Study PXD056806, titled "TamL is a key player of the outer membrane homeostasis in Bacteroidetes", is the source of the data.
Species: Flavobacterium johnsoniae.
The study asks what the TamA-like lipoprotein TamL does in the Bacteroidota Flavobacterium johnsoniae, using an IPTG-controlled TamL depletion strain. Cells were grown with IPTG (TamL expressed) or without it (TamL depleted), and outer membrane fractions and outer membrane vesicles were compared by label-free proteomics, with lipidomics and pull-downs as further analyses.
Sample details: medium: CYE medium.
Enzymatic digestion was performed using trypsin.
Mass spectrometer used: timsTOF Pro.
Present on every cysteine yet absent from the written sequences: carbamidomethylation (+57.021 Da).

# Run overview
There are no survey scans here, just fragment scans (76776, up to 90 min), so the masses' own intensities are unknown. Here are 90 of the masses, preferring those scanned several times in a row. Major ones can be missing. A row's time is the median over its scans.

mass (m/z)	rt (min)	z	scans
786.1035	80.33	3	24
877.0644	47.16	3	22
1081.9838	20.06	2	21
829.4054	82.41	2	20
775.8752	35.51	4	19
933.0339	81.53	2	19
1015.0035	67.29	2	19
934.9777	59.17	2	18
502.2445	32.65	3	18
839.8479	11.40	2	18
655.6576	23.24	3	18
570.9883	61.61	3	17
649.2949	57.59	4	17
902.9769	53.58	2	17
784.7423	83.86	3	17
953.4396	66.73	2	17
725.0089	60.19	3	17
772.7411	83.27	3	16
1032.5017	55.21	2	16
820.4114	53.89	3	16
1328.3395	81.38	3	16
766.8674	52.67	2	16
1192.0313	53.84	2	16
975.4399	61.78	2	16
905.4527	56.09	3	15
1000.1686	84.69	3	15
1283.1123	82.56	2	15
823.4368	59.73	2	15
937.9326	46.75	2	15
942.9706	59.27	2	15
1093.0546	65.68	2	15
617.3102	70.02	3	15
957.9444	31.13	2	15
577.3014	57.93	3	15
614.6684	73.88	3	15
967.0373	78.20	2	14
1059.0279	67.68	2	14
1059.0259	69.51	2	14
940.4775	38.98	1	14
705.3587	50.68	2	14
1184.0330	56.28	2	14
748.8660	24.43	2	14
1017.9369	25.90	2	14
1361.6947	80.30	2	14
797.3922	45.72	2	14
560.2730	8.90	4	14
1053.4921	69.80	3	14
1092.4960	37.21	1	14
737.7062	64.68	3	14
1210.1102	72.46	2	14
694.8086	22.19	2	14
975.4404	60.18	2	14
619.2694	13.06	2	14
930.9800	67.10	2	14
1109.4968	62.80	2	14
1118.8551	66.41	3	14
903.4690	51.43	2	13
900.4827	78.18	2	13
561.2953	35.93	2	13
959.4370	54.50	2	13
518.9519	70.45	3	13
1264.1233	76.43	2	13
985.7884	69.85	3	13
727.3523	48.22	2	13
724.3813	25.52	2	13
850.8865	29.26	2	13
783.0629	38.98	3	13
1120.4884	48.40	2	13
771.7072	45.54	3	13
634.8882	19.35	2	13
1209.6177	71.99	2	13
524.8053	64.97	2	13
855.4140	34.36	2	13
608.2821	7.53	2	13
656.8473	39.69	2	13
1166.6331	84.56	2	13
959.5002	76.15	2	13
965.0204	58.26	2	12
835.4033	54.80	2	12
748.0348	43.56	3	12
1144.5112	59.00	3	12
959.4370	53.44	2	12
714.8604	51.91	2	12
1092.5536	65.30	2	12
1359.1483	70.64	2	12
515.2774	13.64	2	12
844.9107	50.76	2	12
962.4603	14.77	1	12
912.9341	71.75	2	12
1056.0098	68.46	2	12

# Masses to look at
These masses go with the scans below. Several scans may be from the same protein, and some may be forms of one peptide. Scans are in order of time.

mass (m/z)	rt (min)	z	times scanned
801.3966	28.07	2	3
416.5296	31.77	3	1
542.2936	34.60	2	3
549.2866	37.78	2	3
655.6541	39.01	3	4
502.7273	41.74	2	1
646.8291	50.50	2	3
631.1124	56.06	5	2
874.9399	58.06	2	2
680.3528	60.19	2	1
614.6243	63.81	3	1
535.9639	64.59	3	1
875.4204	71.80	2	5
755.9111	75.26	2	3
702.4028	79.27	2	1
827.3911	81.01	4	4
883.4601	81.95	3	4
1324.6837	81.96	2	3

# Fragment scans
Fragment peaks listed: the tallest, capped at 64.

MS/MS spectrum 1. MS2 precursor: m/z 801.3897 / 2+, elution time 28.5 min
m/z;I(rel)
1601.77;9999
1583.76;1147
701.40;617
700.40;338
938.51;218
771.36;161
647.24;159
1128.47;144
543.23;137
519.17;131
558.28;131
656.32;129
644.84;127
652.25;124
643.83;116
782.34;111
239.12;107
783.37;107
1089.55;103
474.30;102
Ions assigned: 474.30 is y4, 643.83 is y11++, 647.24 is b7-NH3, 700.40 is y6, 938.51 is y8, 1128.47 is b11, 1601.77 is p
Likeliest peptide: GGSNYGQHTPEVVTR
Probability correct: 0.85
Source protein: Starch-binding associating with outer membrane (SAMN05444388_11738, A0A1M5VFK1)

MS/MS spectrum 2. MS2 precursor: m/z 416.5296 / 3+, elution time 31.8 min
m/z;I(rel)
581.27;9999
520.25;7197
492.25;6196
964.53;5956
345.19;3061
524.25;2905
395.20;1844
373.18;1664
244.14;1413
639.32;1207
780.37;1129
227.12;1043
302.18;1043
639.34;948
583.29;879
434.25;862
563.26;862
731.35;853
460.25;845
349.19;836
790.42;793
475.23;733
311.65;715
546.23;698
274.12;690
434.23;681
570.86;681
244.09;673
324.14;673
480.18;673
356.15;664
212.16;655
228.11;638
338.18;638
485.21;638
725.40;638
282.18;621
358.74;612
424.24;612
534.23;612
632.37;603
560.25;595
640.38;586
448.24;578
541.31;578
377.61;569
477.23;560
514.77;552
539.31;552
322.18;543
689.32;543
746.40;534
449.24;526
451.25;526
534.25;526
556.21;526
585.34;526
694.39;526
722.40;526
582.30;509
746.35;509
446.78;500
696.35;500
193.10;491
Ions assigned: 227.12 is b2-NH3, 244.09 is int(GEG), 244.14 is b2, 338.18 is y2, 345.19 is a3, 373.18 is b3, 395.20 is y3, 492.25 is a4, 520.25 is b4, 524.25 is y4, 563.26 is y5-H2O, 581.27 is y5
Likeliest peptide: SREFFGEGYR
Probability correct: 0.99
Source protein: Starch-binding associating with outer membrane (SAMN05444388_11738, A0A1M5VFK1)

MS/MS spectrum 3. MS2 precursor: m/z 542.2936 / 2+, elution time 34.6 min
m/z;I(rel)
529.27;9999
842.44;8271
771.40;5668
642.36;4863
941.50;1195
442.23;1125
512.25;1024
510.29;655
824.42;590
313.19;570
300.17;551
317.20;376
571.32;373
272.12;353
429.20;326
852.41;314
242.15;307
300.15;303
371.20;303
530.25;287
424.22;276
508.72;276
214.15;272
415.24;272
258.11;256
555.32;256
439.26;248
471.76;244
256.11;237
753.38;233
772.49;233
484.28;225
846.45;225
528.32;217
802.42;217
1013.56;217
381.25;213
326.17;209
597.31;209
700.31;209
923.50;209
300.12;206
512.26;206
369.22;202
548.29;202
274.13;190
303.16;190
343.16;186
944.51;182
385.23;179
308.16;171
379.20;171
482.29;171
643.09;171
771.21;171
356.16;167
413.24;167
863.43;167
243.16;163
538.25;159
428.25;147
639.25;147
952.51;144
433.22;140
Ions assigned: 214.15 is a3, 242.15 is b3, 258.11 is int(DAA), 300.15 is int(VAE), 300.17 is y3-NH3, 313.19 is b4, 317.20 is y3, 326.17 is int(LPD), 413.24 is int(VAEL), 424.22 is b5-H2O, 442.23 is b5, 512.25 is y5-NH3, 529.27 is y5, 555.32 is b6, 642.36 is y6, 753.38 is y7-H2O, 771.40 is y7, 824.42 is y8-H2O, 842.44 is y8, 923.50 is y9-H2O, 941.50 is y9
Likeliest peptide: AAVAELPDAAR
Probability correct: 0.99
Source protein: Starch-binding associating with outer membrane (SAMN05444388_11738, A0A1M5VFK1)

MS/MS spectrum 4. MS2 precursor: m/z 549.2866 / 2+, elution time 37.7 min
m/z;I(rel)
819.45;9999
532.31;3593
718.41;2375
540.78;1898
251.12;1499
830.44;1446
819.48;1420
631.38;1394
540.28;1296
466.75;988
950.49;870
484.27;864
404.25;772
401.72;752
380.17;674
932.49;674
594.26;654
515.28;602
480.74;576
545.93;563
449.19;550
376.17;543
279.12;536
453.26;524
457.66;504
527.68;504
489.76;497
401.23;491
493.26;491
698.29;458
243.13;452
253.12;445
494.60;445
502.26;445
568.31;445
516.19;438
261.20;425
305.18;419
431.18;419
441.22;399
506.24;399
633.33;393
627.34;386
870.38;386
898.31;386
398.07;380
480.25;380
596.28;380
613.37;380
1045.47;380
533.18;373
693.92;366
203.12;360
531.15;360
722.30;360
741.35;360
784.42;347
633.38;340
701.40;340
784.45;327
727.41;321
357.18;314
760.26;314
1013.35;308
Ions assigned: 251.12 is a2, 279.12 is b2, 380.17 is b3, 401.23 is y8-H2O++, 401.72 is y8-NH3++, 404.25 is y4, 449.19 is b4-H2O, 466.75 is y9-H2O++, 515.28 is y5-NH3, 532.31 is y5, 540.28 is p-H2O++, 540.78 is p-NH3++, 613.37 is y6-H2O, 631.38 is y6, 718.41 is y7, 819.45 is y8, 932.49 is y9-H2O, 950.49 is y9
Likeliest peptide: FMTSVQGSIK
Probability correct: 0.99
Source protein: Outer membrane transport energization protein ExbB (SAMN05444388_11113, A0A1M5T6X2)

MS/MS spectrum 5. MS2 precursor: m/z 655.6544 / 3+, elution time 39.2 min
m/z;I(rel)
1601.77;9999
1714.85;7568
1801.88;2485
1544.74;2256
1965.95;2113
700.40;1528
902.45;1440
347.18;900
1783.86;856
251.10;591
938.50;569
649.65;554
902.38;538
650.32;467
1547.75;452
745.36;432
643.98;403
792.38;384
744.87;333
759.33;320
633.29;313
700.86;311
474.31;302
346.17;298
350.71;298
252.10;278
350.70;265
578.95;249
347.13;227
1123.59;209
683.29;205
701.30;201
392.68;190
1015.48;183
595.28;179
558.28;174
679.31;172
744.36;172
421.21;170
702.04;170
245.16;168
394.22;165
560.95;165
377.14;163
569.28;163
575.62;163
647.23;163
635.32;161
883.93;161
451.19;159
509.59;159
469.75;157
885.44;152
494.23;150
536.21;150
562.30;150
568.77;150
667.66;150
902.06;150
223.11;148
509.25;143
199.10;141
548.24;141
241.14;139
Ions assigned: 223.11 is a2, 251.10 is b2, 346.17 is b3-H2O, 350.71 is y6++, 421.21 is b4, 469.75 is y8++, 474.31 is y4, 562.30 is y10++, 633.29 is b12++, 635.32 is y11-NH3++, 649.65 is p-H2O+++, 679.31 is b7, 700.40 is y6, 700.86 is y12++, 744.36 is y13++, 792.38 is y15-H2O++, 938.50 is y8, 1123.59 is y10, 1544.74 is y14, 1601.77 is y15, 1714.85 is y16, 1783.86 is y17-H2O, 1801.88 is y17
Likeliest peptide: YSIGGSNYGQHTPEVVTR
Probability correct: 0.99
Source protein: Starch-binding associating with outer membrane (SAMN05444388_11738, A0A1M5VFK1)

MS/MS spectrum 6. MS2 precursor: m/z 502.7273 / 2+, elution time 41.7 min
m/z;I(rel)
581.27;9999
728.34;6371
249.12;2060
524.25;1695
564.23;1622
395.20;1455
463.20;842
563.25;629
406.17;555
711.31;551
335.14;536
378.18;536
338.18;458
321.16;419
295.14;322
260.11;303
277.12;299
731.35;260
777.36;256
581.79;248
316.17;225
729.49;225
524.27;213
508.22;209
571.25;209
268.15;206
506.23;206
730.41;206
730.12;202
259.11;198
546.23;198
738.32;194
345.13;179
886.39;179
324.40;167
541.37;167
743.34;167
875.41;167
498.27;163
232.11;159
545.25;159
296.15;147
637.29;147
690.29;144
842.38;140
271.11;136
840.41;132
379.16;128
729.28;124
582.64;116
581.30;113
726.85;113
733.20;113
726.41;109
Relative to scan 2, the neutral mass is about 243.13 Da lighter. Recurring here: that scan's y2, y3, y4 and y5. Shifted by that mass: scan 2's b4 to 277.12 (b2 here).
Ions assigned: 249.12 is a2, 259.11 is b2-H2O, 277.12 is b2, 295.14 is int(FF), 321.16 is y2-NH3, 338.18 is y2, 378.18 is y3-NH3, 395.20 is y3, 463.20 is b4-H2O, 506.23 is y4-H2O, 524.25 is y4, 563.25 is y5-H2O, 581.27 is y5, 711.31 is y6-NH3, 728.34 is y6, 875.41 is y7
Likeliest peptide: EFFGEGYR
Probability correct: 0.99
Source protein: Starch-binding associating with outer membrane (SAMN05444388_11738, A0A1M5VFK1)

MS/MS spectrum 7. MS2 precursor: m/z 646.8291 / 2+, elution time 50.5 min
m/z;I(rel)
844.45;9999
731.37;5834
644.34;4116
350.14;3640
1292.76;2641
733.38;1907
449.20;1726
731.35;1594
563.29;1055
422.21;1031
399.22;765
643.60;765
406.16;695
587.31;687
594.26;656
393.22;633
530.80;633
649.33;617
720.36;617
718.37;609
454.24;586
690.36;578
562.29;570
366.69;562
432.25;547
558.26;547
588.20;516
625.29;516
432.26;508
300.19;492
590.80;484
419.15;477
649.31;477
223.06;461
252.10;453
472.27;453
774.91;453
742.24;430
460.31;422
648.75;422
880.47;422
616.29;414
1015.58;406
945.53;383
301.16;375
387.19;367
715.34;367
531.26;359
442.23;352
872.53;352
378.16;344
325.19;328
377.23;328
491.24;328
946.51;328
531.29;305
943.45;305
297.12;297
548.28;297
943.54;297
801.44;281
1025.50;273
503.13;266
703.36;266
Ions assigned: 300.19 is int(VIS), 350.14 is b3, 378.16 is int(DYV), 432.26 is y4, 449.20 is b4, 472.27 is y9++, 562.29 is b5, 644.34 is y6, 649.33 is b6, 731.37 is y7, 844.45 is y8, 943.54 is y9
Likeliest peptide: ADYVISPN[+0.9840]GISR
Probability correct: 0.40
Source protein: Starch-binding associating with outer membrane (SAMN05444388_11738, A0A1M5VFK1), if the peptide is right

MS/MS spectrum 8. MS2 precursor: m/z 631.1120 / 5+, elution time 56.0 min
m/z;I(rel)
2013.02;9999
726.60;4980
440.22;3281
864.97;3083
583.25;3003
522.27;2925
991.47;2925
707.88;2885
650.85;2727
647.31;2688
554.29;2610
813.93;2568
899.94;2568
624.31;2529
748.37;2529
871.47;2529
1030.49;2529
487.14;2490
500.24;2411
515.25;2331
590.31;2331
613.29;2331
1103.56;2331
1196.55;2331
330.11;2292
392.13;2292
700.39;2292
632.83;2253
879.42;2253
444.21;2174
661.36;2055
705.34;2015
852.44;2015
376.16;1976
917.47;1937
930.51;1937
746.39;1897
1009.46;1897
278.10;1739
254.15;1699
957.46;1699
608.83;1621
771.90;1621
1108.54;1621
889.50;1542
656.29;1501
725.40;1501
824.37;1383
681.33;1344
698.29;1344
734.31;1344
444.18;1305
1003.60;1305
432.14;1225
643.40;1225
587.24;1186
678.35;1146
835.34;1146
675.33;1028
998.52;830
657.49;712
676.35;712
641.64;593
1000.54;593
Ions assigned: 392.13 is int(MEM), 440.22 is y8++, 444.21 is int(ADEK), 554.29 is b9++, 590.31 is y5, 650.85 is b11-NH3++, 656.29 is y12++, 661.36 is y6, 675.33 is b6, 707.88 is b12++, 748.37 is y7, 771.90 is b13++, 879.42 is y8, 998.52 is b18-NH3++, 1196.55 is y11, 2013.02 is b18
Likeliest peptide: TIDAHHYLRPIPQGQLDGMEMSADEKAK
Probability correct: 0.90
Source protein: Starch-binding associating with outer membrane (SAMN05444388_11738, A0A1M5VFK1)

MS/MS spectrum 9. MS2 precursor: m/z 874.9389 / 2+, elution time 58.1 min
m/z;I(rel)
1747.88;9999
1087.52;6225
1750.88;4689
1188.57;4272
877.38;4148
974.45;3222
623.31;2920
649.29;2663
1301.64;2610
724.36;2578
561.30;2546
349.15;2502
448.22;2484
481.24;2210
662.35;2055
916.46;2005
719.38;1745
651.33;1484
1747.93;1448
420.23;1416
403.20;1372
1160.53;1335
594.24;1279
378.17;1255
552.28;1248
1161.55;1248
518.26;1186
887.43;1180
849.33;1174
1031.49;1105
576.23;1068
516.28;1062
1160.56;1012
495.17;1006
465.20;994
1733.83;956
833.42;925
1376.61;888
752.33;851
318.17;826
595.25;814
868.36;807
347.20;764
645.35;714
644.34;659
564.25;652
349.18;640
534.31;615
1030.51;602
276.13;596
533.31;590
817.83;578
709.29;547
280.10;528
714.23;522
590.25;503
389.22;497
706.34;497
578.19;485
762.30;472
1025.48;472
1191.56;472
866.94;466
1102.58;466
Ions assigned: 318.17 is y3, 349.15 is b4, 389.22 is y4, 420.23 is a5, 448.22 is b5, 518.26 is y5, 533.31 is a6, 561.30 is b6, 644.34 is b7-H2O, 649.29 is y6, 651.33 is y14++, 662.35 is b7, 719.38 is b8, 833.42 is b10, 916.46 is y9, 1030.51 is y11, 1087.52 is y12, 1188.57 is y13, 1301.64 is y14
Likeliest peptide: AGYGVITGGGPGIMEAGNK
Probability correct: 0.99
Source protein: Cytokinin riboside 5'-monophosphate phosphoribohydrolase (Fjoh_4510, A5FBB5)

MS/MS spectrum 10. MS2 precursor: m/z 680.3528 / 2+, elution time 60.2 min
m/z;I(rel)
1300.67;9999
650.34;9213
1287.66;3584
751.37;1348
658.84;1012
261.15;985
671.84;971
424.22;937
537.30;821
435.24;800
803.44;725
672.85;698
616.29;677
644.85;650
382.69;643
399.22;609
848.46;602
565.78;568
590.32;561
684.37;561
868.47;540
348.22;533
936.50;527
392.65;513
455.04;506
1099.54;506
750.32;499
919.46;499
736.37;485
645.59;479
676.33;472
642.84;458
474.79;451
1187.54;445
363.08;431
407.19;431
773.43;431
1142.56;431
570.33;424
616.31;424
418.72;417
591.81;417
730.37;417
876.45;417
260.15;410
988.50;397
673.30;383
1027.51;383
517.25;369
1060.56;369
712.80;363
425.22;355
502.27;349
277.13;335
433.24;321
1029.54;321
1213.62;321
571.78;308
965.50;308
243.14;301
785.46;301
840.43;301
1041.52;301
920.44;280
Ions assigned: -
Likeliest peptide: no peptide assigned

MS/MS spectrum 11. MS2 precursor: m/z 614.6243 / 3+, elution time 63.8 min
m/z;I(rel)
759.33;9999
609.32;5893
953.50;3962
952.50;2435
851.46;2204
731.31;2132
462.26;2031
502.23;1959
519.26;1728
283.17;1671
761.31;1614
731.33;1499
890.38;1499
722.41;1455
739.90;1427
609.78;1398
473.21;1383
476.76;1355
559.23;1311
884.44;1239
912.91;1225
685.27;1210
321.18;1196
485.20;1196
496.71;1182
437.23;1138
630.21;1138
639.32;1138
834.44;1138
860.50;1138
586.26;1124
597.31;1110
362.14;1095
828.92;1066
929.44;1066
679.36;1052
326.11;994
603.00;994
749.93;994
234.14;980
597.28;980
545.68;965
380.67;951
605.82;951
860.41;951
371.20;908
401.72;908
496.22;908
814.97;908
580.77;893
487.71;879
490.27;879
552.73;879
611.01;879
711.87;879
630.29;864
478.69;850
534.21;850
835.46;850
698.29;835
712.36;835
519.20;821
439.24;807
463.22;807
Ions assigned: 234.14 is y2, 362.14 is int(EMT), 462.26 is y4, 463.22 is int(FLDS), 476.76 is y8++, 485.20 is b4-NH3, 496.22 is b8++, 502.23 is b4, 609.32 is y5, 630.29 is b5, 722.41 is y6, 731.33 is a6, 759.33 is b6, 851.46 is y7, 890.38 is b7, 952.50 is y8
Likeliest peptide: RTDEQEMTEIFLDSK
Probability correct: 0.99
Source protein: GCN5-related N-acetyltransferase (Fjoh_2568, A5FGS0)

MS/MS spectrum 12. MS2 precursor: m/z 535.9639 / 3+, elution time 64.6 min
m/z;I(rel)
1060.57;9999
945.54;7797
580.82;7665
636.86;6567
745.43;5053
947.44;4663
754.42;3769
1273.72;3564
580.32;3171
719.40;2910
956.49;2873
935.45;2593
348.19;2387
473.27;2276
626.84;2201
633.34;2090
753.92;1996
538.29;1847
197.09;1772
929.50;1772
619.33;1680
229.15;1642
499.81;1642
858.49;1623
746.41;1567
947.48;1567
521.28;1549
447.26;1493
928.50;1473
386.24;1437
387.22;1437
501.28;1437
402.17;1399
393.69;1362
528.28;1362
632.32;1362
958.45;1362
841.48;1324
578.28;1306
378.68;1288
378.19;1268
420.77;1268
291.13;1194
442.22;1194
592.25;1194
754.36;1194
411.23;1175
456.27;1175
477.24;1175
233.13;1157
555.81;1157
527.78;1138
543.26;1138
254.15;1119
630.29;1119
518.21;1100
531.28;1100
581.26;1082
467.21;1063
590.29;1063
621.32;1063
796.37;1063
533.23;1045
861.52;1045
Ions assigned: -
Likeliest peptide: unassigned

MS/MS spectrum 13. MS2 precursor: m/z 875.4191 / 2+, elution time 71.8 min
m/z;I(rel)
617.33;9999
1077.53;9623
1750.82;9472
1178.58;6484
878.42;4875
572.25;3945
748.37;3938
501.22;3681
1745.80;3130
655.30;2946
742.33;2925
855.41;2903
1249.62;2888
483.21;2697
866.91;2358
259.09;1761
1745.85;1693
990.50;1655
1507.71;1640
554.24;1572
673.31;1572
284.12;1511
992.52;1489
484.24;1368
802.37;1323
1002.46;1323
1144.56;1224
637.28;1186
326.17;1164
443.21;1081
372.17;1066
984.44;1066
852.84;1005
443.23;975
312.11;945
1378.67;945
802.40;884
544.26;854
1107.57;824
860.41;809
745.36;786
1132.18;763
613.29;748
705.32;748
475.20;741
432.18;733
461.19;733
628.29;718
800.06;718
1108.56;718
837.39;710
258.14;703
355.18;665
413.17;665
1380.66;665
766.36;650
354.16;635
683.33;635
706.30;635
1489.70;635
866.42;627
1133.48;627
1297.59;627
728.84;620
Ions assigned: 258.14 is y2-H2O, 259.09 is int(EE), 354.16 is b3-H2O, 483.21 is b4-H2O, 501.22 is b4, 554.24 is b5-H2O, 572.25 is b5, 617.33 is y5, 655.30 is b6-H2O, 673.31 is b6, 742.33 is b7-H2O, 745.36 is y13-H2O++, 748.37 is y6, 802.37 is y14-NH3++, 855.41 is b8-H2O, 866.42 is p-H2O++, 866.91 is p-NH3++, 984.44 is b9-H2O, 990.50 is y8, 1002.46 is b9, 1077.53 is y9, 1178.58 is y10, 1249.62 is y11, 1378.67 is y12, 1489.70 is y13-H2O, 1507.71 is y13
Likeliest peptide: EIEEATSLEMPMLEK
Probability correct: 0.99
Source protein: Outer membrane transport energization protein ExbB (SAMN05444388_11113, A0A1M5T6X2)

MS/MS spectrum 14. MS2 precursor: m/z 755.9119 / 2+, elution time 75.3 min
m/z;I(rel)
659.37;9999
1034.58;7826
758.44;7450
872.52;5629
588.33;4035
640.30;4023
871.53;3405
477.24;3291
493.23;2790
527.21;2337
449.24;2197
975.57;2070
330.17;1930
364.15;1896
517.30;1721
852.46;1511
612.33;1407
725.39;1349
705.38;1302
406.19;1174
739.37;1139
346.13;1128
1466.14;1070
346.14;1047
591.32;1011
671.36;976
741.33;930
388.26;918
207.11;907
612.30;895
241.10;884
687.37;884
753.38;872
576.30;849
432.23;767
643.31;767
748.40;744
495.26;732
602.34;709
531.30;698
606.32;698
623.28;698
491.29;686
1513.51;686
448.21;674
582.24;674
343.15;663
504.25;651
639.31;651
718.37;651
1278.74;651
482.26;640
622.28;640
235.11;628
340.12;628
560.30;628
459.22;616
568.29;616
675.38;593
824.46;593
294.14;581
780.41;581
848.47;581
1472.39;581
Ions assigned: 207.11 is a2, 235.11 is b2, 330.17 is int(SEL), 364.15 is b3, 388.26 is y4, 406.19 is int(ELY), 449.24 is a4, 459.22 is b4-H2O, 477.24 is b4, 493.23 is int(SELY), 517.30 is y5, 588.33 is y6, 612.30 is a5, 622.28 is b5-H2O, 640.30 is b5, 659.37 is y7, 725.39 is a6, 753.38 is b6, 758.44 is y8, 871.53 is y9, 1034.58 is y10
Likeliest peptide: FSELYLVAAEAAVK
Probability correct: 0.99
Source protein: Starch-binding associating with outer membrane (SAMN05444388_11738, A0A1M5VFK1)

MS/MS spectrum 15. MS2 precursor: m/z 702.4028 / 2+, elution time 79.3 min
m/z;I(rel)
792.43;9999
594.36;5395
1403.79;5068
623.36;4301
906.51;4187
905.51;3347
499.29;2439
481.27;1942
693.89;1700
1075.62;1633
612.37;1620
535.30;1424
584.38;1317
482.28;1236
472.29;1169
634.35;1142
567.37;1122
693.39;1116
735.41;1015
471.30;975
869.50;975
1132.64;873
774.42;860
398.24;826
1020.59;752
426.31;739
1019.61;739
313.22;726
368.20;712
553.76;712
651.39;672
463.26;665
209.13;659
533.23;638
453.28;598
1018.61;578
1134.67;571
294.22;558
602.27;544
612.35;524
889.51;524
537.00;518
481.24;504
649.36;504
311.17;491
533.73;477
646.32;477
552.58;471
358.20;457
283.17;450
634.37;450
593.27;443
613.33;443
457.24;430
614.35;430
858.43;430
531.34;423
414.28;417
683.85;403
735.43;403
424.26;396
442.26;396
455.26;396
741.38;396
Ions assigned: 311.17 is b4-H2O, 368.20 is y7++, 471.30 is a6, 481.27 is b6-H2O, 499.29 is b6, 535.30 is y5, 584.38 is a7, 594.36 is b7-H2O, 612.37 is b7, 614.35 is y13-H2O++, 623.36 is y13++, 634.35 is y6, 651.39 is b8-H2O, 693.39 is p-H2O++, 693.89 is p-NH3++, 735.41 is y7, 774.42 is y8-H2O, 792.43 is y8, 869.50 is b10, 905.51 is y9, 1018.61 is y10, 1019.61 is y10 13C, 1075.62 is y11, 1132.64 is y12, 1403.79 is p
Likeliest peptide: GTLGGLLGTVSGMIK
Probability correct: 0.99
Source protein: Outer membrane transport energization protein ExbB (SAMN05444388_11113, A0A1M5T6X2)

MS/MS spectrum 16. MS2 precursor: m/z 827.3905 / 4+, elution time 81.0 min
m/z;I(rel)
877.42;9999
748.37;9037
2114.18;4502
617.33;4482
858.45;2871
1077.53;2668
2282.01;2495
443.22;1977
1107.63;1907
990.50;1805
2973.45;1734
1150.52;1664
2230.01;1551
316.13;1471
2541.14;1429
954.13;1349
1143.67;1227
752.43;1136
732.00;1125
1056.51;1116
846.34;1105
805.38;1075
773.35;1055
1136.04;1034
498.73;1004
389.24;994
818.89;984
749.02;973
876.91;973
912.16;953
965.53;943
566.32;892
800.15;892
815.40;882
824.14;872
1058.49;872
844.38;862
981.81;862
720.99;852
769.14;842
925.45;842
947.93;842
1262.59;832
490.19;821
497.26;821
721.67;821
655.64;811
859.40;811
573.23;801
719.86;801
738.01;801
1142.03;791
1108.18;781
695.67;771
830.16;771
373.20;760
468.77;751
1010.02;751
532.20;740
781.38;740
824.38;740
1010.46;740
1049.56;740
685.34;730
Compared with scan 13, the neutral mass is about 1556.71 Da heavier. The peaks in common include scan 13's y5, y6, y8 and y9. Moved by the same mass: scan 13's b6 to 2230.01 (b20 here).
Ions assigned: 316.13 is b3-H2O, 389.24 is y3, 617.33 is y5, 748.37 is y6, 859.40 is y7-H2O, 877.42 is y7, 990.50 is y8, 1077.53 is y9, 1150.52 is b21-NH3++, 2230.01 is b20, 2541.14 is b23-H2O, 2973.45 is y26
Likeliest peptide: EGFNSEEASEVIHKEIEEATSLEMPMLEK
Probability correct: 0.90
Source protein: Outer membrane transport energization protein ExbB (SAMN05444388_11113, A0A1M5T6X2)

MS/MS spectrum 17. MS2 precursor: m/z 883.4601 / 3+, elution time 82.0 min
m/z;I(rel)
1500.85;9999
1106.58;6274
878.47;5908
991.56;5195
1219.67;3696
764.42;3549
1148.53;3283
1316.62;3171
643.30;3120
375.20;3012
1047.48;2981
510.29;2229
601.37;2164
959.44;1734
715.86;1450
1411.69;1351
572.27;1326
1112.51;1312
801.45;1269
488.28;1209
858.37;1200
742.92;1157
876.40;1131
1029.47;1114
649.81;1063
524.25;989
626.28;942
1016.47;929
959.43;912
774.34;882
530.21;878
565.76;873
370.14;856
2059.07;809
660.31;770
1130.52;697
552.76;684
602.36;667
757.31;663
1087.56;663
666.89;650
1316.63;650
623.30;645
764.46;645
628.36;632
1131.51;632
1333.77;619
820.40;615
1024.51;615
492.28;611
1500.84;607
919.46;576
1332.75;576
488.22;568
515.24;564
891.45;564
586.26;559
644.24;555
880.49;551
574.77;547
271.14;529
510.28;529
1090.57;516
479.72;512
Ions assigned: 375.20 is y3, 488.28 is y4, 510.29 is int(PAIID), 572.27 is b6, 601.37 is y5, 626.28 is b7-NH3, 643.30 is b7, 666.89 is y11++, 757.31 is b8-NH3, 764.42 is y6, 774.34 is b8, 801.45 is y14++, 858.37 is b9-NH3, 878.47 is y7, 991.56 is y8, 1029.47 is b11-H2O, 1047.48 is b11, 1106.58 is y9, 1130.52 is b12-H2O, 1131.51 is b12-NH3, 1148.53 is b12, 1219.67 is y10, 1316.62 is b14, 1332.75 is y11, 1411.69 is b15-H2O, 1500.85 is y13, 2059.07 is y19-H2O
Likeliest peptide: IADNSAAMTTATPAIIDINYILAER
Probability correct: 0.99
Source protein: Starch-binding associating with outer membrane (SAMN05444388_11738, A0A1M5VFK1)

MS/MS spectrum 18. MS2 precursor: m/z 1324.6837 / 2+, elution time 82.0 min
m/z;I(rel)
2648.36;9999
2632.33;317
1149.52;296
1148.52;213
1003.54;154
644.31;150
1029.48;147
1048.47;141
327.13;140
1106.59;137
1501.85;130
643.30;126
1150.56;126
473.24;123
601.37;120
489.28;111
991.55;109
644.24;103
Same neutral mass as scan 17, in a different charge state and at about the same time. Recurring here: that scan's b7, b12, y5, y8 and y9.
Ions assigned: 601.37 is y5, 643.30 is b7, 991.55 is y8, 1003.54 is y18++, 1029.48 is b11-H2O, 1106.59 is y9, 1148.52 is b12, 1149.52 is b12 13C, 2648.36 is p
Likeliest peptide: IADNSAAMTTATPAIIDINYILAER
Probability correct: 0.60
Source protein: Starch-binding associating with outer membrane (SAMN05444388_11738, A0A1M5VFK1), if the peptide is right

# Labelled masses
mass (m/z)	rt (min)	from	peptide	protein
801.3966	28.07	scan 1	GGSNYGQHTPEVVTR	Starch-binding associating with outer membrane (A0A1M5VFK1)
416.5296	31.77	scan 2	SREFFGEGYR	Starch-binding associating with outer membrane (A0A1M5VFK1)
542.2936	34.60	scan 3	AAVAELPDAAR	Starch-binding associating with outer membrane (A0A1M5VFK1)
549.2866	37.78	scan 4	FMTSVQGSIK	Outer membrane transport energization protein ExbB (A0A1M5T6X2)
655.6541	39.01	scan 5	YSIGGSNYGQHTPEVVTR	Starch-binding associating with outer membrane (A0A1M5VFK1)
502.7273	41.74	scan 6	EFFGEGYR	Starch-binding associating with outer membrane (A0A1M5VFK1)
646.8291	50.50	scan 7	ADYVISPN[+0.9840]GISR (only a guess)	Starch-binding associating with outer membrane (A0A1M5VFK1), if the peptide is right
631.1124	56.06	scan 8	TIDAHHYLRPIPQGQLDGMEMSADEKAK	Starch-binding associating with outer membrane (A0A1M5VFK1)
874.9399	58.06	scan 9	AGYGVITGGGPGIMEAGNK	Cytokinin riboside 5'-monophosphate phosphoribohydrolase (A5FBB5)
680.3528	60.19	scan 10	unlabelled	-
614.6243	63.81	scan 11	RTDEQEMTEIFLDSK	GCN5-related N-acetyltransferase (A5FGS0)
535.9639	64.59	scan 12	unlabelled	-
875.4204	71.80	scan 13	EIEEATSLEMPMLEK	Outer membrane transport energization protein ExbB (A0A1M5T6X2)
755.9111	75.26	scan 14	FSELYLVAAEAAVK	Starch-binding associating with outer membrane (A0A1M5VFK1)
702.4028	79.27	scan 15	GTLGGLLGTVSGMIK	Outer membrane transport energization protein ExbB (A0A1M5T6X2)
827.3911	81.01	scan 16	EGFNSEEASEVIHKEIEEATSLEMPMLEK	Outer membrane transport energization protein ExbB (A0A1M5T6X2)
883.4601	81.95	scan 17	IADNSAAMTTATPAIIDINYILAER	Starch-binding associating with outer membrane (A0A1M5VFK1)
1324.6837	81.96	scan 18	IADNSAAMTTATPAIIDINYILAER (uncertain)	Starch-binding associating with outer membrane (A0A1M5VFK1), if the peptide is right

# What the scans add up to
- Scans 1, 2, 3, 5, 6, 8, 14 and 17: 8 peptides of Starch-binding associating with outer membrane (SAMN05444388_11738, A0A1M5VFK1). These scans cover residues 194-204, 498-511, 544-578 and 595-640 of its 646 residues. Scans 7 and 18 may belong here too.
- Scans 4, 13, 15 and 16: 4 peptides of Outer membrane transport energization protein ExbB (SAMN05444388_11113, A0A1M5T6X2). These scans cover residues 101-110, 145-173 and 185-199 of its 274 residues.